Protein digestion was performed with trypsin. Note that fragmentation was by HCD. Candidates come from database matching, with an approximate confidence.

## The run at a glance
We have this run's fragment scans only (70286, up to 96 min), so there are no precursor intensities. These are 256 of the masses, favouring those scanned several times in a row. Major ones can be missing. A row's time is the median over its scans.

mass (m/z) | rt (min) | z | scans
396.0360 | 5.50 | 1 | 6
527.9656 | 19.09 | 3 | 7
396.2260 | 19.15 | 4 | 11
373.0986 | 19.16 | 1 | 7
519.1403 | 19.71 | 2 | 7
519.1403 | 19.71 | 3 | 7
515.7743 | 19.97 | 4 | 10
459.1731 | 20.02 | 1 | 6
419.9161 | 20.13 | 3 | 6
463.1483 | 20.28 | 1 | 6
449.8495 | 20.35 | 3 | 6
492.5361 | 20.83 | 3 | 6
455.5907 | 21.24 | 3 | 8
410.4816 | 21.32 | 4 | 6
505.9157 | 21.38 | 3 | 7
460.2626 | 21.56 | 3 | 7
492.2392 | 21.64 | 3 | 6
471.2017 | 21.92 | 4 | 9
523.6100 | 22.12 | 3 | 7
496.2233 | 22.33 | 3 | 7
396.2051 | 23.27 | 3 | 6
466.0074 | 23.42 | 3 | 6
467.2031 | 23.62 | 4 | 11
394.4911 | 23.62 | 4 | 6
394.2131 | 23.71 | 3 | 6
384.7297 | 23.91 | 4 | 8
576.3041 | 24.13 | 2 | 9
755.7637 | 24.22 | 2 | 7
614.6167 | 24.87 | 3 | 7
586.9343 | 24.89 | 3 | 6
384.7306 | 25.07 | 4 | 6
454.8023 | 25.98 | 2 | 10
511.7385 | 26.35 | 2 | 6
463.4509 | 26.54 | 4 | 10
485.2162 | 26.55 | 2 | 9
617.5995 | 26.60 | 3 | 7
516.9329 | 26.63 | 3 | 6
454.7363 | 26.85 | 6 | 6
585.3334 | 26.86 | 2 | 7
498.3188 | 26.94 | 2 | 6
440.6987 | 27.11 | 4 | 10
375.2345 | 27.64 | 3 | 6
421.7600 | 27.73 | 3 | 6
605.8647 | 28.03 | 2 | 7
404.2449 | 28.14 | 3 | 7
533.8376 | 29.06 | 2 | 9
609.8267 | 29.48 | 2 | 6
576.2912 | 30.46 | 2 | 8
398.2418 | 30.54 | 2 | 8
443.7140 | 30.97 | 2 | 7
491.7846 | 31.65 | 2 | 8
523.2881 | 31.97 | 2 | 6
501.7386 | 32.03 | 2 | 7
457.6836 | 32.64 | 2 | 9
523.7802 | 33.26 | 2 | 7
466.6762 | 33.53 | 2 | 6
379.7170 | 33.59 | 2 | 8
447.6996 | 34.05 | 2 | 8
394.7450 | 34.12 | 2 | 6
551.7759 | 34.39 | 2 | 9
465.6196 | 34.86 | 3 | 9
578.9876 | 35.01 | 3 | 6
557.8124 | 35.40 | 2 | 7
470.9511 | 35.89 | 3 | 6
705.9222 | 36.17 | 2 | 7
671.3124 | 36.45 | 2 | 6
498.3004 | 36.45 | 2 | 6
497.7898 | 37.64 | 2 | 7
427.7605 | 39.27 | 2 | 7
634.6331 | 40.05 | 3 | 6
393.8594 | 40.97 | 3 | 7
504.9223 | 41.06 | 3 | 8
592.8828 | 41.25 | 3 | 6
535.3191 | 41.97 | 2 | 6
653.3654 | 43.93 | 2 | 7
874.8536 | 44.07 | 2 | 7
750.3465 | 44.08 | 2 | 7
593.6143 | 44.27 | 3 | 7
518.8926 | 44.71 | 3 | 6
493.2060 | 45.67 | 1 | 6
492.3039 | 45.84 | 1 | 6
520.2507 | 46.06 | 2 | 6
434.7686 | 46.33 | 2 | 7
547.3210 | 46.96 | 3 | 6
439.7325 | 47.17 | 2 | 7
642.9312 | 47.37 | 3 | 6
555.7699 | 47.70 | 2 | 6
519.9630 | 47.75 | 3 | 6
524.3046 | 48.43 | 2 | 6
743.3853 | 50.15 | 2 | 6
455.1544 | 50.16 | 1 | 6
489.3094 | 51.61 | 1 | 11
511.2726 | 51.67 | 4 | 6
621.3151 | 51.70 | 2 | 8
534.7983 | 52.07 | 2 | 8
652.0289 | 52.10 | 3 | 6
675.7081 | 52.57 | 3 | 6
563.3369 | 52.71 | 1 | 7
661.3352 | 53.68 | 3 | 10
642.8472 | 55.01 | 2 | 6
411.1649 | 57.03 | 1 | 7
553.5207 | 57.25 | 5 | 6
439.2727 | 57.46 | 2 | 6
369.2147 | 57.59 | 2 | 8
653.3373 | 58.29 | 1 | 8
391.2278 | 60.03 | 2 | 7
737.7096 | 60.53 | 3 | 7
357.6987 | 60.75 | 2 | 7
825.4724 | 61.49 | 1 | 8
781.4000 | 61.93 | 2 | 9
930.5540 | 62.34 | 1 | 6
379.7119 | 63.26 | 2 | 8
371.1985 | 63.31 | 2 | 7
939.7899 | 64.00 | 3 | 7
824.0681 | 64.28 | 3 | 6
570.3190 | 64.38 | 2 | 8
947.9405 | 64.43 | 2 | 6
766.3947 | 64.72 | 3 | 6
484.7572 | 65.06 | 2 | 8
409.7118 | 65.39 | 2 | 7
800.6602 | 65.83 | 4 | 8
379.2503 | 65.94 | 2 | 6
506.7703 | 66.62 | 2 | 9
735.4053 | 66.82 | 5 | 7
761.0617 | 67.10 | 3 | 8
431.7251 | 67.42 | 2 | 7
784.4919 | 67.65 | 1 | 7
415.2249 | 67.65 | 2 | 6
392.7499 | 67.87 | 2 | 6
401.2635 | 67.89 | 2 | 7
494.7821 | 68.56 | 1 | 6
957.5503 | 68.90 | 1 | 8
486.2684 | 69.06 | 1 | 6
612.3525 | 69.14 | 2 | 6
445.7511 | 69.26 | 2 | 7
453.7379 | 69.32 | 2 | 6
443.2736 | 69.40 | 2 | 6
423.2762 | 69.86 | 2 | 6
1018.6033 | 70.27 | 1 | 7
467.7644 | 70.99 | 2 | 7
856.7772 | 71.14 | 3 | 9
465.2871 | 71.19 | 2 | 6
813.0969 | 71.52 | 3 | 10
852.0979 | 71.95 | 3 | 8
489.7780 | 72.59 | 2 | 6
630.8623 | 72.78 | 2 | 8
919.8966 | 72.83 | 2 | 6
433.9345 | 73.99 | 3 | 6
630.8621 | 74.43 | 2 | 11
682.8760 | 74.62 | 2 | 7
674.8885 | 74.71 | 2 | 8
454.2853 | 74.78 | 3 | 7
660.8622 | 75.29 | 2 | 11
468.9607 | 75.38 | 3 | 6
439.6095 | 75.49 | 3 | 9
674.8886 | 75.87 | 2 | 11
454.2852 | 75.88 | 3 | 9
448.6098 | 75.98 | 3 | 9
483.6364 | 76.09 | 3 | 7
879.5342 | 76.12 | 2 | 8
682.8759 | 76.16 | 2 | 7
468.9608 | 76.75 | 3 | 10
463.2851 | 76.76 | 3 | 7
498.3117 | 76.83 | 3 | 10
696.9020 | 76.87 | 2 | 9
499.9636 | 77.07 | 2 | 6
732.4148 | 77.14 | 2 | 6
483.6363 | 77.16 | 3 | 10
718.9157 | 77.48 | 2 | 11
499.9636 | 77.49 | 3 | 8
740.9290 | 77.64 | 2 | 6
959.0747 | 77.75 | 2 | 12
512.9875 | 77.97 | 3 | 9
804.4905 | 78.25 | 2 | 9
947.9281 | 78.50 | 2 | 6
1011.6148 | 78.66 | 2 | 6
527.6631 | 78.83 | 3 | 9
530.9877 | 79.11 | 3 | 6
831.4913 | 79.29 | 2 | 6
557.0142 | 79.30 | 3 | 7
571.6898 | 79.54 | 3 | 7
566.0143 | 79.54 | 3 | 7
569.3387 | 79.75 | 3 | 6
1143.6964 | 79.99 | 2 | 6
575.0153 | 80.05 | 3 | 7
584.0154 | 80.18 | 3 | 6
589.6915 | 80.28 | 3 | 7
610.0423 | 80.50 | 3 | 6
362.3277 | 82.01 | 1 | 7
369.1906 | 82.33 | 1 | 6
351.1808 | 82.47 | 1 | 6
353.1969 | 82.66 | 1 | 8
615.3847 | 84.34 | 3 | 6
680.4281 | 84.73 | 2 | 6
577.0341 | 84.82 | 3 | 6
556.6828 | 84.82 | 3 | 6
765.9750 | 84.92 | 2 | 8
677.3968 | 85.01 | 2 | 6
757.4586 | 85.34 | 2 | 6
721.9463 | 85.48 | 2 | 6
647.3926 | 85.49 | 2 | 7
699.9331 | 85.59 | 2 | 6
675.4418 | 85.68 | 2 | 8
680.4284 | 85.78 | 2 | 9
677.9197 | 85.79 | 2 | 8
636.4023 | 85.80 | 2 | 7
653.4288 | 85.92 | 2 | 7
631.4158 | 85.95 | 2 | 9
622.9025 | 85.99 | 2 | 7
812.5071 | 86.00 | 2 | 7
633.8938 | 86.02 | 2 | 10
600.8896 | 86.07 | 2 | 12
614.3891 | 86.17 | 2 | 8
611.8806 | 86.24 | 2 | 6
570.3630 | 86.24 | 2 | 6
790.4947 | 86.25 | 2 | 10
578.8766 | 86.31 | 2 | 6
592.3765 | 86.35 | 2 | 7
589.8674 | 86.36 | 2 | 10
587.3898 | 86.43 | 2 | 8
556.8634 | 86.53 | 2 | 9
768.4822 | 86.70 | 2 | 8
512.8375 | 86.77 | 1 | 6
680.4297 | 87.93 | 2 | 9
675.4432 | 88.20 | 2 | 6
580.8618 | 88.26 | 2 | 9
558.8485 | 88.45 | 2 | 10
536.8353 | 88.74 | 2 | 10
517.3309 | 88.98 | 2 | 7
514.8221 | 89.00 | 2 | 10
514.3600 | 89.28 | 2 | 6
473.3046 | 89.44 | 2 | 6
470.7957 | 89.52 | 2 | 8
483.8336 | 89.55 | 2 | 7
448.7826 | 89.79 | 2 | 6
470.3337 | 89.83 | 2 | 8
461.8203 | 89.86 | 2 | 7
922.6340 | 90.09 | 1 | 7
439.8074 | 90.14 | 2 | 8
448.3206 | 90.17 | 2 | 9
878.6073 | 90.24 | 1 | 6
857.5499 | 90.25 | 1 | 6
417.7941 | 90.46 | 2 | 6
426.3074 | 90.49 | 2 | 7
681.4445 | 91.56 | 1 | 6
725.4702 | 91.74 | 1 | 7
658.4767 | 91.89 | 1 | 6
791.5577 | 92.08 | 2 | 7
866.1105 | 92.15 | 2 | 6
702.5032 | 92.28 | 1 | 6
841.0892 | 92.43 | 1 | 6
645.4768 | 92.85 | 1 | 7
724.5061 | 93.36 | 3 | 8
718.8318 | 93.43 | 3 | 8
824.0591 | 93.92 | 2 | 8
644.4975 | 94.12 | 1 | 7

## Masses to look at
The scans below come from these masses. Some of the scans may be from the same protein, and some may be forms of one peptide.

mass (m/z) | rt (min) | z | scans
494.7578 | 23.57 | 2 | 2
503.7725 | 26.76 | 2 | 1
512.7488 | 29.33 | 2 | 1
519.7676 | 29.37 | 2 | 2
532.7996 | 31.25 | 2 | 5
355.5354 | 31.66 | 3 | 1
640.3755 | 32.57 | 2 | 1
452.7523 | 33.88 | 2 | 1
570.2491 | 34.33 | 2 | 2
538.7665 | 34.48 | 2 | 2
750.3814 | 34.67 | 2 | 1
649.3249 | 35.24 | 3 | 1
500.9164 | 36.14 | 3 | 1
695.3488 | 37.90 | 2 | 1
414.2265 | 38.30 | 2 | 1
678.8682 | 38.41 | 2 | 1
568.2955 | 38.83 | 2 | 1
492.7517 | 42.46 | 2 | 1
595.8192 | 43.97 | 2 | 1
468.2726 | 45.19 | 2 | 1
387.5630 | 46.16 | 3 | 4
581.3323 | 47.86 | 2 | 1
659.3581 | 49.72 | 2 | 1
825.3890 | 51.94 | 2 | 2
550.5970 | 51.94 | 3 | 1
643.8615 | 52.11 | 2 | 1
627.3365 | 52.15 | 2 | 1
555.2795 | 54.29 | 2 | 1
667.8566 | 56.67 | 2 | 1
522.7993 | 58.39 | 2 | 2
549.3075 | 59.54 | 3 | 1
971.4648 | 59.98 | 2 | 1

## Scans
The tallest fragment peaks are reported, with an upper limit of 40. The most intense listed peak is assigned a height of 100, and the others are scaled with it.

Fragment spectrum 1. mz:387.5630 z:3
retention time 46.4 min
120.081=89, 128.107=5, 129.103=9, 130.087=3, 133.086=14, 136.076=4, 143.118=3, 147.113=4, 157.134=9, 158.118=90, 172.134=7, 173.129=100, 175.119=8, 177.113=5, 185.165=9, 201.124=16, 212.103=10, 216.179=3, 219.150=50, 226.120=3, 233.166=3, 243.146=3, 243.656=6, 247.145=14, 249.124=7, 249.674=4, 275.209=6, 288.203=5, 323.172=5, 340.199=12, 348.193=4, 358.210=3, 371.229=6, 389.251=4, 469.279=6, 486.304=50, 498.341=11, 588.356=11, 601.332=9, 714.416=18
Hits: {"SLFVIDPNKK": "high"}
Peak identities: 120.081 (imm. F); 129.103 (y1-H2O); 130.087 (y1-NH3); 147.113 (y1); 173.129 (a2); 201.124 (b2); 212.103 (internal PN); 219.150 (internal FV-CO); 243.146 (internal NK); 243.656 (y4++); 247.145 (internal FV); 275.209 (y2); 340.199 (internal PNK); 348.193 (b3); 389.251 (y3); 469.279 (y4-NH3); 486.304 (y4); 601.332 (y5); 714.416 (y6)

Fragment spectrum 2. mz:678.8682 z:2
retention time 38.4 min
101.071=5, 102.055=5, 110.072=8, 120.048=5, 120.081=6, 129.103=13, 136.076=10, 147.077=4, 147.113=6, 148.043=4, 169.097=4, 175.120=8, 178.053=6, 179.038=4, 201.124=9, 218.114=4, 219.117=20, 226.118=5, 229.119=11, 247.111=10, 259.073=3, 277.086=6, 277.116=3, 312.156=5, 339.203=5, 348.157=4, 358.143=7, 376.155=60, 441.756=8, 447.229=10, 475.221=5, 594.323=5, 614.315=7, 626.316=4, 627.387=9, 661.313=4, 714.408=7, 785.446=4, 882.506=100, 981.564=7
Hits: {"VEM(ox)VPASPQLAAK": "high"}
Peak identities: 101.071 (imm. Q); 102.055 (imm. E); 129.103 (y1-H2O); 147.113 (y1); 169.097 (internal PA); 201.124 (a2); 219.117 (internal M(ox)V-CO); 226.118 (internal PQ); 229.119 (b2); 247.111 (internal M(ox)V); 259.073 (internal EM(ox)-H2O); 277.086 (internal EM(ox)); 312.156 (b3-CH4SO); 339.203 (internal PQL); 348.157 (a3); 358.143 (b3-H2O); 376.155 (b3); 441.756 (y9++); 447.229 (a4); 475.221 (b4); 594.323 (internal PASPQL); 627.387 (y6); 714.408 (y7); 785.446 (y8); 882.506 (y9); 981.564 (y10)

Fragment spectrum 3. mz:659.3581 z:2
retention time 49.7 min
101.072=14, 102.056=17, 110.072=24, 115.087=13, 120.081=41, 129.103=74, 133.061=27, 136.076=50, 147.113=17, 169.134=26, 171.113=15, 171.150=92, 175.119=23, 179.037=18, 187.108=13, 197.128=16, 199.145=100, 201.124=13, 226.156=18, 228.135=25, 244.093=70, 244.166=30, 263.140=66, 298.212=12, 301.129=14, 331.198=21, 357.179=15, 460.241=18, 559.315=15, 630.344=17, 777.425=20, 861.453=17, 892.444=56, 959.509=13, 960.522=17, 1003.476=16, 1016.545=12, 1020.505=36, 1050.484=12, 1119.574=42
Hits: {"VVVQDFAVESPK": "high"}
Peak identities: 101.072 (imm. Q); 102.056 (imm. E); 120.081 (imm. F); 129.103 (y1-H2O); 147.113 (y1); 171.113 (internal AV); 171.150 (a2); 199.145 (b2); 226.156 (y2-H2O); 228.135 (internal VQ); 244.093 (internal QD); 244.166 (y2); 298.212 (b3); 331.198 (y3); 460.241 (y4); 559.315 (y5); 630.344 (y6); 892.444 (y8); 1003.476 (y9-NH3); 1020.505 (y9); 1119.574 (y10)

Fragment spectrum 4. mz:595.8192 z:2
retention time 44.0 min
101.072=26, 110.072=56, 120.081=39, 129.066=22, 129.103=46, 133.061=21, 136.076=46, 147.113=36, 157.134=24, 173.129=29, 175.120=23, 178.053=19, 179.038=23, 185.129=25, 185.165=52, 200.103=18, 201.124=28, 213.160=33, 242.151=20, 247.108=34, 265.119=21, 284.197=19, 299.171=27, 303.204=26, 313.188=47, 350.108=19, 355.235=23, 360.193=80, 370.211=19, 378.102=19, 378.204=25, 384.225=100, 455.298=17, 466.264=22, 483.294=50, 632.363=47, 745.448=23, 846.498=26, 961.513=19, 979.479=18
Hits: {"AGTDTITIDGVK": "high"}
Peak identities: 101.072 (a2); 129.066 (b2); 129.103 (y1-H2O); 147.113 (y1); 303.204 (y3); 632.363 (y6); 745.448 (y7); 846.498 (y8)

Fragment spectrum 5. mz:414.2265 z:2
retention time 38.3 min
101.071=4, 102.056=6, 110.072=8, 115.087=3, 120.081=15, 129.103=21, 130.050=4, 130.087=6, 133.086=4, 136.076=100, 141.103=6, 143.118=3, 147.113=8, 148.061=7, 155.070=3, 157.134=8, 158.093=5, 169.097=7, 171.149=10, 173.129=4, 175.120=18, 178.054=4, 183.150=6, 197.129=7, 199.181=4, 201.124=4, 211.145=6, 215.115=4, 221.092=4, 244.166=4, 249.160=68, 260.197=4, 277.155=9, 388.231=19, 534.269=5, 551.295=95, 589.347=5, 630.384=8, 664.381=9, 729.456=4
Hits: {"YIYGVGR": "fairly high"}
Peak identities: 136.076 (imm. Y); 158.093 (y1-NH3); 175.120 (y1); 215.115 (y2-NH3); 221.092 (internal YG); 249.160 (a2); 277.155 (b2); 388.231 (y4); 534.269 (y5-NH3); 551.295 (y5); 664.381 (y6)

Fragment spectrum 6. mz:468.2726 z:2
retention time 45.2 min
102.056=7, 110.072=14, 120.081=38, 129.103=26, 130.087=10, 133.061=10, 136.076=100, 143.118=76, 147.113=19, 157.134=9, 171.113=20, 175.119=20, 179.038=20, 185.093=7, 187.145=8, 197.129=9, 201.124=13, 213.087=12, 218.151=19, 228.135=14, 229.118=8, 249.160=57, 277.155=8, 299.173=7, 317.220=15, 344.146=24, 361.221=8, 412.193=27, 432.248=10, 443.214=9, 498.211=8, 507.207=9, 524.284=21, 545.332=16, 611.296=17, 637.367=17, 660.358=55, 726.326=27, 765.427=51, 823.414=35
Hits: {"GIGALYVSR": "high"}
Peak identities: 136.076 (imm. Y); 143.118 (a2); 171.113 (b2); 175.119 (y1); 228.135 (b3); 299.173 (b4); 361.221 (y3); 524.284 (y4); 637.367 (y5); 765.427 (y7)

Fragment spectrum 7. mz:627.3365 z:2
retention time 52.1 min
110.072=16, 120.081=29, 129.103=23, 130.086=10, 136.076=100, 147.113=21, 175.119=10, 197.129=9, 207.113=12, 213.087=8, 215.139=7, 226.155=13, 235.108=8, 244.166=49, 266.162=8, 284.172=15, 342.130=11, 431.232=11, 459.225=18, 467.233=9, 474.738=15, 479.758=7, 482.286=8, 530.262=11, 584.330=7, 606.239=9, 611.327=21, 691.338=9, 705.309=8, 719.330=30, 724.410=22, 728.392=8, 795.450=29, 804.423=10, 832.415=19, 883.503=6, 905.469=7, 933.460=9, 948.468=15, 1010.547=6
Hits: {"(pyro)-QLAYAINNVHK": "high"}
Peak identities: 110.072 (imm. H); 129.103 (y1-H2O); 130.086 (y1-NH3); 136.076 (imm. Y); 147.113 (y1); 197.129 (a2); 207.113 (b2-H2O); 235.108 (internal AY); 266.162 (y2-H2O); 284.172 (y2); 431.232 (a4); 459.225 (b4); 479.758 (y8++); 530.262 (b5); 611.327 (y5); 724.410 (y6); 795.450 (y7)

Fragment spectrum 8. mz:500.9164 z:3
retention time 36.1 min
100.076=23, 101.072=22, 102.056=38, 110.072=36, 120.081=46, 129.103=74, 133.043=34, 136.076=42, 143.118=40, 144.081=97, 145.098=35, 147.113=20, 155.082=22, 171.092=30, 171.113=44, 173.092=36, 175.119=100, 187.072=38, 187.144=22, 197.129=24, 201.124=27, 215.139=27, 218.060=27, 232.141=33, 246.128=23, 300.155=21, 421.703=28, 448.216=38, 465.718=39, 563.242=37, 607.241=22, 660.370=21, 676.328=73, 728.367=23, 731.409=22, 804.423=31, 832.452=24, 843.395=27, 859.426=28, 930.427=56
Hits: {"ATLGEVSN(deam)SEHSLR": "fairly high"}
Peak identities: 102.056 (imm. E); 110.072 (imm. H); 145.098 (a2); 155.082 (b2-H2O); 173.092 (b2); 175.119 (y1); 300.155 (internal LGE); 465.718 (y8++); 728.367 (y6); 843.395 (y7); 930.427 (y8)

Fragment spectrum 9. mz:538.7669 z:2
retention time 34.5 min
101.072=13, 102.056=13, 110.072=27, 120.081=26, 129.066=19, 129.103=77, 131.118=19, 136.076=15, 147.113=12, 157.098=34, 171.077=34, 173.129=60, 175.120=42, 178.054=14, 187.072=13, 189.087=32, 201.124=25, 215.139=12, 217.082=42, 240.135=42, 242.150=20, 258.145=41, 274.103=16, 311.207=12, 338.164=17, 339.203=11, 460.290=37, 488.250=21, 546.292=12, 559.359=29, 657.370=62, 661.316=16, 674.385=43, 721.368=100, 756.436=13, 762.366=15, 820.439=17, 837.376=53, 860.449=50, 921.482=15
Hits: {"TDGEDVATLR": "high"}
Peak identities: 102.056 (imm. E); 175.120 (y1); 189.087 (a2); 217.082 (b2); 274.103 (b3); 460.290 (y4); 559.359 (y5); 674.385 (y6); 860.449 (y8)
Probable co-eluting peptide: GVTVGAM(ox)TGLR (2+), giving 157.098 (b2); 258.145 (b3); 721.368 (y7); 820.439 (y8); 921.482 (y9)

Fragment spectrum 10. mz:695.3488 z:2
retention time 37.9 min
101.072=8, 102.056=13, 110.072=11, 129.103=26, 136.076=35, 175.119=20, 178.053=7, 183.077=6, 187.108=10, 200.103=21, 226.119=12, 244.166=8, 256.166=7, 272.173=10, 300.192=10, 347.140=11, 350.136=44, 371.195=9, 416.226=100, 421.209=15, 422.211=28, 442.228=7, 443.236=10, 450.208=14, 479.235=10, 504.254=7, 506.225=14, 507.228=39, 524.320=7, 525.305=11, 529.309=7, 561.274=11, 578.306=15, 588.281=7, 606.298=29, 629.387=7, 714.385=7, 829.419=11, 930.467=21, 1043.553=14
Hits: {"AQM(ox)LTDNAIPGSR": "high"}
Peak identities: 101.072 (imm. Q); 175.119 (y1); 183.077 (b2-NH3); 200.103 (b2); 347.140 (b3); 416.226 (y4); 529.309 (y5); 561.274 (b5); 714.385 (y7); 829.419 (y8); 930.467 (y9); 1043.553 (y10)

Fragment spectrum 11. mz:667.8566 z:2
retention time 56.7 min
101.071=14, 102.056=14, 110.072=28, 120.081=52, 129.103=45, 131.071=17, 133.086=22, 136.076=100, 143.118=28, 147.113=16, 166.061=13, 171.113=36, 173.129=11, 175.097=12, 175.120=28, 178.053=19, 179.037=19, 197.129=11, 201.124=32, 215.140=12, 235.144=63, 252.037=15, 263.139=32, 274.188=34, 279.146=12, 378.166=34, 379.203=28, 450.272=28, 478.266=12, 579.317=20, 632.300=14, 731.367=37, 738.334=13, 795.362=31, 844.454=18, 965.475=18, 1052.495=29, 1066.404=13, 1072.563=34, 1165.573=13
Hits: {"YVDLIVNEDVR": "high"}
Peak identities: 102.056 (imm. E); 136.076 (imm. Y); 175.120 (y1); 235.144 (a2); 263.139 (b2); 274.188 (y2); 378.166 (b3); 632.300 (y5); 731.367 (y6); 844.454 (y7); 1072.563 (y9)

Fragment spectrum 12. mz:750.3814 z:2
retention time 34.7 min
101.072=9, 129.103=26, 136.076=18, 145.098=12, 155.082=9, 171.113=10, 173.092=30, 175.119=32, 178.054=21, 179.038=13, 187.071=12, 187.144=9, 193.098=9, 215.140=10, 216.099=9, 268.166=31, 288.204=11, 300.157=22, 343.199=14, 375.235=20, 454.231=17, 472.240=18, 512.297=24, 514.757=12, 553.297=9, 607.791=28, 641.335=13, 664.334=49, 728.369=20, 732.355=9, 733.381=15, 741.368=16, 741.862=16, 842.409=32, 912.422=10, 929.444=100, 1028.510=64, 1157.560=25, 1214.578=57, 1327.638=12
Against scan 8, the neutral mass is about 0.98 Da lighter. Recurring here: that scan's b2, y1 and y6. Moved by the same mass: scan 8's y7 to 842.409, y8 to 929.444.
Hits: {"ATLGEVSNSEHSLR": "high"}
Peak identities: 145.098 (a2); 155.082 (b2-H2O); 171.113 (internal LG); 173.092 (b2); 175.119 (y1); 187.071 (internal GE); 187.144 (internal TL-CO); 215.140 (internal TL); 268.166 (b3-H2O); 288.204 (y2); 300.157 (internal LGE); 343.199 (b4); 375.235 (y3); 454.231 (b5-H2O); 472.240 (b5); 512.297 (y4); 514.757 (y9++); 553.297 (b6-H2O); 607.791 (y11++); 641.335 (y5); 664.334 (y12++); 728.369 (y6); 741.368 (prec-H2O++); 741.862 (prec-NH3++); 842.409 (y7); 912.422 (y8-NH3); 929.444 (y8); 1028.510 (y9); 1157.560 (y10); 1214.578 (y11)

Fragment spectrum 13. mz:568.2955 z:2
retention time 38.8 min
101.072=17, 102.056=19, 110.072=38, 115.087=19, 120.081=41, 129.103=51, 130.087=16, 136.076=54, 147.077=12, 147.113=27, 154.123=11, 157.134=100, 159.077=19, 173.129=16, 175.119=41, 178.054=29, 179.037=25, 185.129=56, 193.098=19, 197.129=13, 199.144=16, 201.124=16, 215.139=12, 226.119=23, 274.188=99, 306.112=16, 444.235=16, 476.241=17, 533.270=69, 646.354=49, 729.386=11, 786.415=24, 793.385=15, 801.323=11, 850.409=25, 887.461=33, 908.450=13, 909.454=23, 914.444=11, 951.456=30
Hits: {"ALTGM(ox)LGSDVR": "high"}
Peak identities: 157.134 (a2); 159.077 (internal TG); 175.119 (y1); 185.129 (b2); 197.129 (internal LT-H2O); 215.139 (internal LT); 274.188 (y2); 306.112 (internal TGM(ox)); 476.241 (y4); 533.270 (y5); 646.354 (y6); 729.386 (y7-CH4SO); 786.415 (y8-CH4SO); 793.385 (y7); 850.409 (y8); 887.461 (y9-CH4SO); 951.456 (y9)

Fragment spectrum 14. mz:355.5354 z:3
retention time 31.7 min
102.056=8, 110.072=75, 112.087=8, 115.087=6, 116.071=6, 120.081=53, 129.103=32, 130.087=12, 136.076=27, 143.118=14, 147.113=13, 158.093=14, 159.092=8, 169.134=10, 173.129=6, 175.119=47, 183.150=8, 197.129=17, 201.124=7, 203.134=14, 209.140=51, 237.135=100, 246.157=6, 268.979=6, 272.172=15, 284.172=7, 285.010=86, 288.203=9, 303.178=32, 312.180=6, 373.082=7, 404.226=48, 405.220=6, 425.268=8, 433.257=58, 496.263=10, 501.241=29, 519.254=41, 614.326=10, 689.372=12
Hits: {"HVPVLDTGAR": "high"}
Peak identities: 110.072 (imm. H); 112.087 (imm. R-NH3); 158.093 (y1-NH3); 169.134 (internal VP-CO); 175.119 (y1); 197.129 (internal VP); 209.140 (a2); 237.135 (b2); 246.157 (y2); 303.178 (y3); 404.226 (y4); 433.257 (b4); 501.241 (y5-H2O); 519.254 (y5); 614.326 (y6-H2O)

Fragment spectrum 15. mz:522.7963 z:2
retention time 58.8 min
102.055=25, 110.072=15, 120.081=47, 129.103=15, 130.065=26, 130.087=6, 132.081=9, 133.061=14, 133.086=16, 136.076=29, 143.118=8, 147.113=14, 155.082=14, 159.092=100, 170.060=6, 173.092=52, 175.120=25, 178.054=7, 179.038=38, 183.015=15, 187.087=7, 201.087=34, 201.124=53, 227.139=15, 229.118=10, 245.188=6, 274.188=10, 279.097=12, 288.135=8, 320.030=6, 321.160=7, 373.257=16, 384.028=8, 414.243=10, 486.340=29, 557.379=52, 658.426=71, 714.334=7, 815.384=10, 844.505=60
Hits: {"AEWTALVVR": "high"}
Peak identities: 102.055 (imm. E); 159.092 (imm. W); 173.092 (a2); 175.120 (y1); 201.087 (b2); 274.188 (y2); 288.135 (internal WT); 373.257 (y3); 414.243 (y7-NH3++); 486.340 (y4); 557.379 (y5); 658.426 (y6); 844.505 (y7)

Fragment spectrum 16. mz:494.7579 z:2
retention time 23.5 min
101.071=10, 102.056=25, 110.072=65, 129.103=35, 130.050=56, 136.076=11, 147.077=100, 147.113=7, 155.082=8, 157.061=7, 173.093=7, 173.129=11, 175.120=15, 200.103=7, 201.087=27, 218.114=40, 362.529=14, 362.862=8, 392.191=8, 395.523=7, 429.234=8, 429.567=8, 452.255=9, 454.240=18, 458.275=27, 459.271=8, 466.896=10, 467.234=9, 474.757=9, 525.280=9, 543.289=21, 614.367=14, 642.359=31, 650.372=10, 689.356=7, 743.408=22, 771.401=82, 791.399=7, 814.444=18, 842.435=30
Hits: {"RVEASVEAQ": "high"}
Peak identities: 101.071 (imm. Q); 102.056 (imm. E); 130.050 (y1-NH3); 147.077 (y1); 200.103 (y2-H2O); 201.087 (y2-NH3); 218.114 (y2); 525.280 (b5-H2O); 543.289 (b5); 614.367 (a6); 642.359 (b6); 743.408 (a7); 771.401 (b7); 814.444 (a8); 842.435 (b8)

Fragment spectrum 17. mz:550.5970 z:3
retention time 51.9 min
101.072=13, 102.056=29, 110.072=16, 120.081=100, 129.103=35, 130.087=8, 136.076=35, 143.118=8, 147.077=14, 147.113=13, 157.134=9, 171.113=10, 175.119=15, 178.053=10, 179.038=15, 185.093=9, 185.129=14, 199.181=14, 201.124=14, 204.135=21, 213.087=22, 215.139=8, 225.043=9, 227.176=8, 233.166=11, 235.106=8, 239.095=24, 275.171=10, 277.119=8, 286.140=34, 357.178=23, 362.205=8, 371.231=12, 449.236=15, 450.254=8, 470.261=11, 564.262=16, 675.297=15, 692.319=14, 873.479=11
Hits: {"LGDIAPDFEQDSSAGK": "high"}
Peak identities: 101.072 (imm. Q); 102.056 (imm. E); 120.081 (imm. F); 129.103 (y1-H2O); 130.087 (y1-NH3); 143.118 (a2); 147.113 (y1); 157.134 (internal IA-CO); 171.113 (b2); 185.093 (internal PD-CO); 185.129 (internal IA); 204.135 (y2); 213.087 (internal PD); 275.171 (y3); 277.119 (internal FE); 286.140 (b3); 357.178 (internal GDIA); 362.205 (y4); 449.236 (y5); 470.261 (b5); 564.262 (y6); 675.297 (y7-NH3); 692.319 (y7)

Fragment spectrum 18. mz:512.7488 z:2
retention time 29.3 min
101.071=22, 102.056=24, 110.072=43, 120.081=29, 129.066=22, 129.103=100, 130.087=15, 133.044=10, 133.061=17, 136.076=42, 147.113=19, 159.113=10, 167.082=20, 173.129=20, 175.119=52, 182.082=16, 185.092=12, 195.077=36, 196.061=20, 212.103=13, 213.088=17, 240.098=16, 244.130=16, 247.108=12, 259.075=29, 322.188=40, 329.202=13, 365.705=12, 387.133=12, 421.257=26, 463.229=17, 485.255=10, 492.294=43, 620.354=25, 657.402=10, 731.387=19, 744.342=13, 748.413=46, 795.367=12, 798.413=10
Hits: {"EM(ox)QQAVFR": "high"}
Peak identities: 101.071 (imm. Q); 102.056 (a1); 120.081 (imm. F); 175.119 (y1); 213.088 (b2-CH4SO); 259.075 (b2-H2O); 322.188 (y2); 387.133 (b3-H2O); 421.257 (y3); 492.294 (y4); 620.354 (y5); 731.387 (y6-NH3); 748.413 (y6)

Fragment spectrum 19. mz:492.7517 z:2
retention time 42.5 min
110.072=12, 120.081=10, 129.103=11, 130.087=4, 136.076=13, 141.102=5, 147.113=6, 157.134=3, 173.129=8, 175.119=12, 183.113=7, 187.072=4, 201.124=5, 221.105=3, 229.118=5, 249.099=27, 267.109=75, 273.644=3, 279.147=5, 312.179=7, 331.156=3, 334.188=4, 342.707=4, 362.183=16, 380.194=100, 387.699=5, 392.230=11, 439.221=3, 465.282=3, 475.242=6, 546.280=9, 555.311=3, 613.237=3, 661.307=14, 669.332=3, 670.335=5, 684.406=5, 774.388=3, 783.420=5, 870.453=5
Hits: {"(pyro)-QVLDAYHR": "high"}
Peak identities: 110.072 (imm. H); 136.076 (imm. Y); 175.119 (y1); 183.113 (a2); 273.644 (y4++); 312.179 (y2); 331.156 (y5++); 387.699 (y6++); 439.221 (b4); 475.242 (y3); 546.280 (y4); 661.307 (y5); 774.388 (y6)

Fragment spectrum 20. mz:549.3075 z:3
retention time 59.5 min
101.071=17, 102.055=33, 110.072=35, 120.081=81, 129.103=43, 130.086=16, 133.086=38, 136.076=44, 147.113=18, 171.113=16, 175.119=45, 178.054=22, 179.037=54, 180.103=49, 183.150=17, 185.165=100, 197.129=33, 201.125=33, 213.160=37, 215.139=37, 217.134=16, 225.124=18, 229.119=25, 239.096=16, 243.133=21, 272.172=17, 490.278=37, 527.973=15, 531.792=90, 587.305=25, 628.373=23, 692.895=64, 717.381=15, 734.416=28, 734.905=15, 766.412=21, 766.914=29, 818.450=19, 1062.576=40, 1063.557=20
Hits: {"LM(ox)EVIREELEVIR selected as M+1": "medium"}
Peak identities: 102.055 (imm. E); 175.119 (y1); 197.129 (b2-CH4SO); 628.373 (y10++); 692.895 (y11++); 734.416 (y12-CH4SO++); 766.412 (y12++); 766.914 (y12++ isotope)

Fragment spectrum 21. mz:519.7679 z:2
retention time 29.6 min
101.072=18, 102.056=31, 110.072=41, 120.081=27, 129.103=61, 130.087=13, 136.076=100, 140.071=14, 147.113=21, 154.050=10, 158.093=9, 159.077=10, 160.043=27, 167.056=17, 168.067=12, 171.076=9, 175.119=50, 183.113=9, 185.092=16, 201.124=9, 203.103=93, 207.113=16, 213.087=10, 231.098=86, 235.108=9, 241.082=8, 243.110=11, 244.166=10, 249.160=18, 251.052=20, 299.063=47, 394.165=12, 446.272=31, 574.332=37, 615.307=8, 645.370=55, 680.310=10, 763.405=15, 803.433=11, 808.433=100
Hits: {"TEYAQGTLR": "high"}
Peak identities: 101.072 (imm. Q); 102.056 (imm. E); 136.076 (imm. Y); 158.093 (y1-NH3); 159.077 (internal GT); 175.119 (y1); 203.103 (a2); 207.113 (internal YA-CO); 213.087 (b2-H2O); 231.098 (b2); 235.108 (internal YA); 394.165 (b3); 446.272 (y4); 574.332 (y5); 645.370 (y6); 808.433 (y7)

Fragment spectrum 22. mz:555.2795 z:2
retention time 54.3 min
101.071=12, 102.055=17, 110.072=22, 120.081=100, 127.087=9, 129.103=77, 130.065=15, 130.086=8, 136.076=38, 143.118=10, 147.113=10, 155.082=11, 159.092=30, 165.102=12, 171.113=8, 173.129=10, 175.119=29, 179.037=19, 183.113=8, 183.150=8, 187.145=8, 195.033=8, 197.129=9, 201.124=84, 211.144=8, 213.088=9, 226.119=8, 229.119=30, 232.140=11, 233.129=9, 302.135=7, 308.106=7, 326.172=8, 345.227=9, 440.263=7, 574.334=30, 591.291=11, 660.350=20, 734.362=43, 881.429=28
Hits: {"DLFC(cam)TQGIR": "high"}
Peak identities: 101.071 (imm. Q); 120.081 (imm. F); 143.118 (internal GI-CO); 171.113 (internal GI); 175.119 (y1); 201.124 (a2); 229.119 (b2); 308.106 (internal FC(cam)); 345.227 (y3); 574.334 (y5); 734.362 (y6); 881.429 (y7)

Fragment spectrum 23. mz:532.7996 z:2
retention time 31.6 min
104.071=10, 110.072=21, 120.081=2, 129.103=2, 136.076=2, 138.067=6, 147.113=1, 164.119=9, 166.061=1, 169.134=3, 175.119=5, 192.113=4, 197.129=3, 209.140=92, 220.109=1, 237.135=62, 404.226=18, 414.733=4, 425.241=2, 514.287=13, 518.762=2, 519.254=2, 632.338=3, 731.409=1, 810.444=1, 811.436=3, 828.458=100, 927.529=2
The same neutral mass as scan 14, in a different charge state and at about the same time. Recurring here: scan 14's b2, y1, y4 and y5.
Hits: {"HVPVLDTGAR": "high"}
Peak identities: 110.072 (imm. H); 169.134 (internal VP-CO); 175.119 (y1); 197.129 (internal VP); 209.140 (a2); 237.135 (b2); 404.226 (y4); 414.733 (y8++); 425.241 (internal PVLD); 519.254 (y5); 632.338 (y6); 731.409 (y7); 810.444 (y8-H2O); 811.436 (y8-NH3); 828.458 (y8); 927.529 (y9)

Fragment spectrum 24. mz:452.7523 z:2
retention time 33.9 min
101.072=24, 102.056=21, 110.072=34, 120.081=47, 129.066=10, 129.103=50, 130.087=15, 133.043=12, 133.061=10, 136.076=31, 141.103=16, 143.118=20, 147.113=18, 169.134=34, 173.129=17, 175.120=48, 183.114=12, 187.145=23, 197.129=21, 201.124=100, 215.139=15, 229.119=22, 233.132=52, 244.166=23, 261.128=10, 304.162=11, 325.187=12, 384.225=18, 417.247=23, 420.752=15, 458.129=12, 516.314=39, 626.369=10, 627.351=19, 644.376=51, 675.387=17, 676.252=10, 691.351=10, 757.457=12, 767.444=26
Hits: {"M(ox)LQVIER": "high"}
Peak identities: 101.072 (imm. Q); 102.056 (imm. E); 175.120 (y1); 197.129 (b2-CH4SO); 233.132 (a2); 261.128 (b2); 304.162 (y2); 325.187 (b3-CH4SO); 417.247 (y3); 420.752 (prec-CH4SO++); 516.314 (y4); 626.369 (y5-H2O); 627.351 (y5-NH3); 644.376 (y5); 757.457 (y6)

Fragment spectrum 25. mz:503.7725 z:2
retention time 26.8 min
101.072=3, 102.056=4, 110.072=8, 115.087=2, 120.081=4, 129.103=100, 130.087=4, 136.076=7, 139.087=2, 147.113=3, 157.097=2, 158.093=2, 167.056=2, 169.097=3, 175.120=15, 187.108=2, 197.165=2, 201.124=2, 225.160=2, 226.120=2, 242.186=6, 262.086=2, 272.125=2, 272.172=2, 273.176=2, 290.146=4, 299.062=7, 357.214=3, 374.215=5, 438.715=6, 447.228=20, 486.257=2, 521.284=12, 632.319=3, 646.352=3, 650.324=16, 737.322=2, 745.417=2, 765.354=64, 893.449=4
Hits: {"LKDEFAQR": "high"}
Peak identities: 101.072 (imm. Q); 102.056 (imm. E); 120.081 (imm. F); 158.093 (y1-NH3); 175.120 (y1); 225.160 (b2-NH3); 242.186 (b2); 357.214 (b3); 374.215 (y3); 438.715 (y7-NH3++); 447.228 (y7++); 486.257 (b4); 521.284 (y4); 632.319 (y5-H2O); 650.324 (y5); 765.354 (y6); 893.449 (y7)

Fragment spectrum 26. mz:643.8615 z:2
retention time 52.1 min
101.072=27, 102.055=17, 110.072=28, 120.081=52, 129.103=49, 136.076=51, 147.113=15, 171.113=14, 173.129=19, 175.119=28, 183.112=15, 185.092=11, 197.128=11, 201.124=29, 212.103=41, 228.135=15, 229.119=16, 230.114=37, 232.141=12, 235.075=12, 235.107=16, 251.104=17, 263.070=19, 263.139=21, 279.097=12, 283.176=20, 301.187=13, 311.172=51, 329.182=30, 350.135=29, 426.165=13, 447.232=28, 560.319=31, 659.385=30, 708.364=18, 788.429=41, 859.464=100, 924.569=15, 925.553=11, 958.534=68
Hits: {"GATVVAEVISQGR": "high"}
Peak identities: 101.072 (a2); 102.055 (imm. E); 171.113 (internal VA); 173.129 (internal TV-CO); 175.119 (y1); 183.112 (internal TV-H2O); 201.124 (internal TV); 212.103 (b3-H2O); 229.119 (internal EV); 230.114 (b3); 232.141 (y2); 301.187 (a4); 311.172 (b4-H2O); 329.182 (b4); 447.232 (y4); 560.319 (y5); 659.385 (y6); 788.429 (y7); 859.464 (y8); 958.534 (y9)

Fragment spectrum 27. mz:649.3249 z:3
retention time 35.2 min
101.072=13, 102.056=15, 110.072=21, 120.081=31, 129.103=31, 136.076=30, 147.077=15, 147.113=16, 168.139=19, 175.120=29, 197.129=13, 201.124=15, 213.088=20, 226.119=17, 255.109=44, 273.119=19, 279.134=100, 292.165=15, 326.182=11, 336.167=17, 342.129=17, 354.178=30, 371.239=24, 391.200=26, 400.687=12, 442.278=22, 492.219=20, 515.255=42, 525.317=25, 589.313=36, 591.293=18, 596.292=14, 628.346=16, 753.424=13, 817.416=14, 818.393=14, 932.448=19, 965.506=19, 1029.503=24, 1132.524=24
Hits: {"VPQEHPAGTPDEVM(ox)APVR": "high"}
Peak identities: 101.072 (imm. Q); 102.056 (imm. E); 110.072 (imm. H); 175.120 (y1); 197.129 (b2); 226.119 (internal PAG); 336.167 (b6-NH3++); 342.129 (internal PDE); 371.239 (y3); 442.278 (y4); 492.219 (internal PQEH); 515.255 (y9++); 525.317 (y5-CH4SO); 589.313 (y5); 591.293 (b5); 753.424 (y7-CH4SO); 817.416 (y7); 932.448 (y8); 965.506 (y9-CH4SO); 1029.503 (y9)

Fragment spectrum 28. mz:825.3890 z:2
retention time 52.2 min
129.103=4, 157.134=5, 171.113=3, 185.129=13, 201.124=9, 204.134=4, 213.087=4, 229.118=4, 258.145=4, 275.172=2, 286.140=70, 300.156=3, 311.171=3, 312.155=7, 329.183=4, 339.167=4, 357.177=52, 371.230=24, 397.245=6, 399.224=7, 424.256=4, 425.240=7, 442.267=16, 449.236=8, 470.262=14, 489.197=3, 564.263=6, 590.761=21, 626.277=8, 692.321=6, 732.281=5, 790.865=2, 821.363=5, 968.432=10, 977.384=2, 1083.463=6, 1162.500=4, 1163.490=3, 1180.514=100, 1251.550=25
The same neutral mass as scan 17, in a different charge state and at about the same time. Shared peaks include that scan's b2, b3, b5, y2, y3, y5, y6 and y7.
Hits: {"LGDIAPDFEQDSSAGK": "high"}
Peak identities: 129.103 (y1-H2O); 157.134 (internal IA-CO); 171.113 (b2); 185.129 (internal IA); 201.124 (internal DI-CO); 204.134 (y2); 213.087 (internal PD); 229.118 (internal DI); 258.145 (a3); 275.172 (y3); 286.140 (b3); 300.156 (internal DIA); 357.177 (internal GDIA); 371.230 (a4); 399.224 (b4); 442.267 (a5); 449.236 (y5); 470.262 (b5); 489.197 (internal PDFE); 564.263 (y6); 590.761 (y11++); 626.277 (y12++); 692.321 (y7); 732.281 (internal PDFEQD); 821.363 (y8); 968.432 (y9); 1083.463 (y10); 1162.500 (y11-H2O); 1163.490 (y11-NH3); 1180.514 (y11); 1251.550 (y12)

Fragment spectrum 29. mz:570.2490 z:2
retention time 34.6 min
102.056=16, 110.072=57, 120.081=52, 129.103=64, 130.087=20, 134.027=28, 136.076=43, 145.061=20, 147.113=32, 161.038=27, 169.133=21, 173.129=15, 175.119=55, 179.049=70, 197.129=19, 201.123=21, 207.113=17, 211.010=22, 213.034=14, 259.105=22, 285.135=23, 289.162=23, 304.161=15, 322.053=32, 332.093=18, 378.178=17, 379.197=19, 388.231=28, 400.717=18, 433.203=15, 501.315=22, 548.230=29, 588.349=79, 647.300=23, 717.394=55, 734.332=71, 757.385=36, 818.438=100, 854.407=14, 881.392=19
Hits: {"SGGGFSVDEER": "fairly high"}
Peak identities: 102.056 (imm. E); 120.081 (imm. F); 145.061 (b2); 175.119 (y1); 259.105 (b4); 304.161 (y2); 433.203 (y3); 548.230 (y4); 647.300 (y5); 734.332 (y6); 881.392 (y7)

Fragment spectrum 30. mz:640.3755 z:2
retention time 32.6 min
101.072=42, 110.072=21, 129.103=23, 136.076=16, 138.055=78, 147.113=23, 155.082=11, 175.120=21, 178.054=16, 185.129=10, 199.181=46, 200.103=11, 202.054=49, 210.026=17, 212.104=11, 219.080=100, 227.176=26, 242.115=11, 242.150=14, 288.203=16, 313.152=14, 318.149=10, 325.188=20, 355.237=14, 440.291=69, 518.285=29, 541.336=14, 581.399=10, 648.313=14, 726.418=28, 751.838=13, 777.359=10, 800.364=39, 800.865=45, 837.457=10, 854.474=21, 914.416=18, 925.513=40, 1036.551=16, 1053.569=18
Hits: {"ILQAQGQTPPVK": "high"}
Peak identities: 101.072 (imm. Q); 129.103 (y1-H2O); 147.113 (y1); 199.181 (a2); 227.176 (b2); 355.237 (b3); 440.291 (y4); 518.285 (y10-H2O++); 541.336 (y5); 726.418 (y7); 837.457 (y8-NH3); 854.474 (y8); 925.513 (y9); 1036.551 (y10-NH3); 1053.569 (y10)

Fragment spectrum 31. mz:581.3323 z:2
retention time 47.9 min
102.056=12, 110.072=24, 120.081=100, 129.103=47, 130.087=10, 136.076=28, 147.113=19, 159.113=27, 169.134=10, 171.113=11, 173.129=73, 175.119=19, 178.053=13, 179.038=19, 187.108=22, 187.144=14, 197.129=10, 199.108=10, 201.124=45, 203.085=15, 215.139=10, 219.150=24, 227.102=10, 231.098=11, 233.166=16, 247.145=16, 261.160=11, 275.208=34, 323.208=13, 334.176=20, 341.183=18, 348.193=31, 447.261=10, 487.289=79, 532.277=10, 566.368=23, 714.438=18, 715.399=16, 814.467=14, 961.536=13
Compared with scan 1, the neutral mass is about 0.98 Da heavier. Shared peaks include scan 1's b2, b3, y1 and y2. Moved by the same mass: scan 1's y4 to 487.289, y6 to 715.399.
Hits: {"SLFVIDPN(deam)KK": "high"}
Peak identities: 120.081 (imm. F); 129.103 (y1-H2O); 130.087 (y1-NH3); 147.113 (y1); 173.129 (a2); 201.124 (b2); 219.150 (internal FV-CO); 233.166 (internal LF-CO); 247.145 (internal FV); 261.160 (internal LF); 275.208 (y2); 341.183 (internal PN(deam)K); 348.193 (b3); 447.261 (b4); 487.289 (y4); 715.399 (y6); 814.467 (y7); 961.536 (y8)

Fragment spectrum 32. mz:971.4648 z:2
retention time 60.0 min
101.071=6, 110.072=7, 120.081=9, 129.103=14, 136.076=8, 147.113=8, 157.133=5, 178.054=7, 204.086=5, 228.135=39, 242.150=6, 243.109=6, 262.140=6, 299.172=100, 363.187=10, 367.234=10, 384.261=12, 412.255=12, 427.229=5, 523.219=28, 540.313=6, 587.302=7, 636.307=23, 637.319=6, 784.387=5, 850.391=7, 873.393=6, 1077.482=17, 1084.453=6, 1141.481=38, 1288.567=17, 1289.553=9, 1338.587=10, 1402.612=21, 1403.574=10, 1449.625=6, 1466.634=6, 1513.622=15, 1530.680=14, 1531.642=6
Hits: {"LNAIQNFGSM(ox)DVLC(cam)TDK": "high"}
Peak identities: 101.071 (imm. Q); 120.081 (imm. F); 129.103 (y1-H2O); 147.113 (y1); 228.135 (b2); 242.150 (internal IQ); 243.109 (internal QN); 262.140 (y2); 299.172 (b3); 363.187 (y3); 384.261 (a4); 412.255 (b4); 427.229 (internal NAIQ); 523.219 (y4); 540.313 (b5); 636.307 (y5); 637.319 (b6-NH3); 784.387 (b7-NH3); 850.391 (y7); 1077.482 (y10-CH4SO); 1084.453 (y9); 1141.481 (y10); 1288.567 (y11); 1402.612 (y12); 1513.622 (y13-NH3); 1530.680 (y13)

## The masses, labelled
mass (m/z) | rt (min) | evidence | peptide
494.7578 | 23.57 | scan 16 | RVEASVEAQ
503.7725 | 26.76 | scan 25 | LKDEFAQR
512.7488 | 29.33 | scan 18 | EM(ox)QQAVFR
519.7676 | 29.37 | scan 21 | TEYAQGTLR
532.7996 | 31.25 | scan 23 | HVPVLDTGAR
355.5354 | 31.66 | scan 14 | HVPVLDTGAR
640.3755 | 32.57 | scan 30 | ILQAQGQTPPVK
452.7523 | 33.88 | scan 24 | M(ox)LQVIER
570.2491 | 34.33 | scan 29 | SGGGFSVDEER
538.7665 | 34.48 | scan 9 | TDGEDVATLR
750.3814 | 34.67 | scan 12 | ATLGEVSNSEHSLR
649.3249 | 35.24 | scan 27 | VPQEHPAGTPDEVM(ox)APVR
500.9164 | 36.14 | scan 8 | ATLGEVSN(deam)SEHSLR
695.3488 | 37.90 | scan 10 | AQM(ox)LTDNAIPGSR
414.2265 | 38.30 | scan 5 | YIYGVGR
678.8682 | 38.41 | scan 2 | VEM(ox)VPASPQLAAK
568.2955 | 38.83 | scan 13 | ALTGM(ox)LGSDVR
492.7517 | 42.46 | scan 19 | (pyro)-QVLDAYHR
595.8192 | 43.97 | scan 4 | AGTDTITIDGVK
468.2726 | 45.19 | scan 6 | GIGALYVSR
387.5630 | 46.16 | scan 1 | SLFVIDPNKK
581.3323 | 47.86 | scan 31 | SLFVIDPN(deam)KK
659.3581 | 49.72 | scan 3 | VVVQDFAVESPK
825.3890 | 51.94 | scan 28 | LGDIAPDFEQDSSAGK
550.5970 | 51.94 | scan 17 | LGDIAPDFEQDSSAGK
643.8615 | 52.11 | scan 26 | GATVVAEVISQGR
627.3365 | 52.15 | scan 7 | (pyro)-QLAYAINNVHK
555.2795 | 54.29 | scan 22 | DLFC(cam)TQGIR
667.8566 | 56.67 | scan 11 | YVDLIVNEDVR
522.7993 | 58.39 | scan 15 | AEWTALVVR
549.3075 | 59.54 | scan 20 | LM(ox)EVIREELEVIR selected as M+1 (uncertain)
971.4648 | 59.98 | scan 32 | LNAIQNFGSM(ox)DVLC(cam)TDK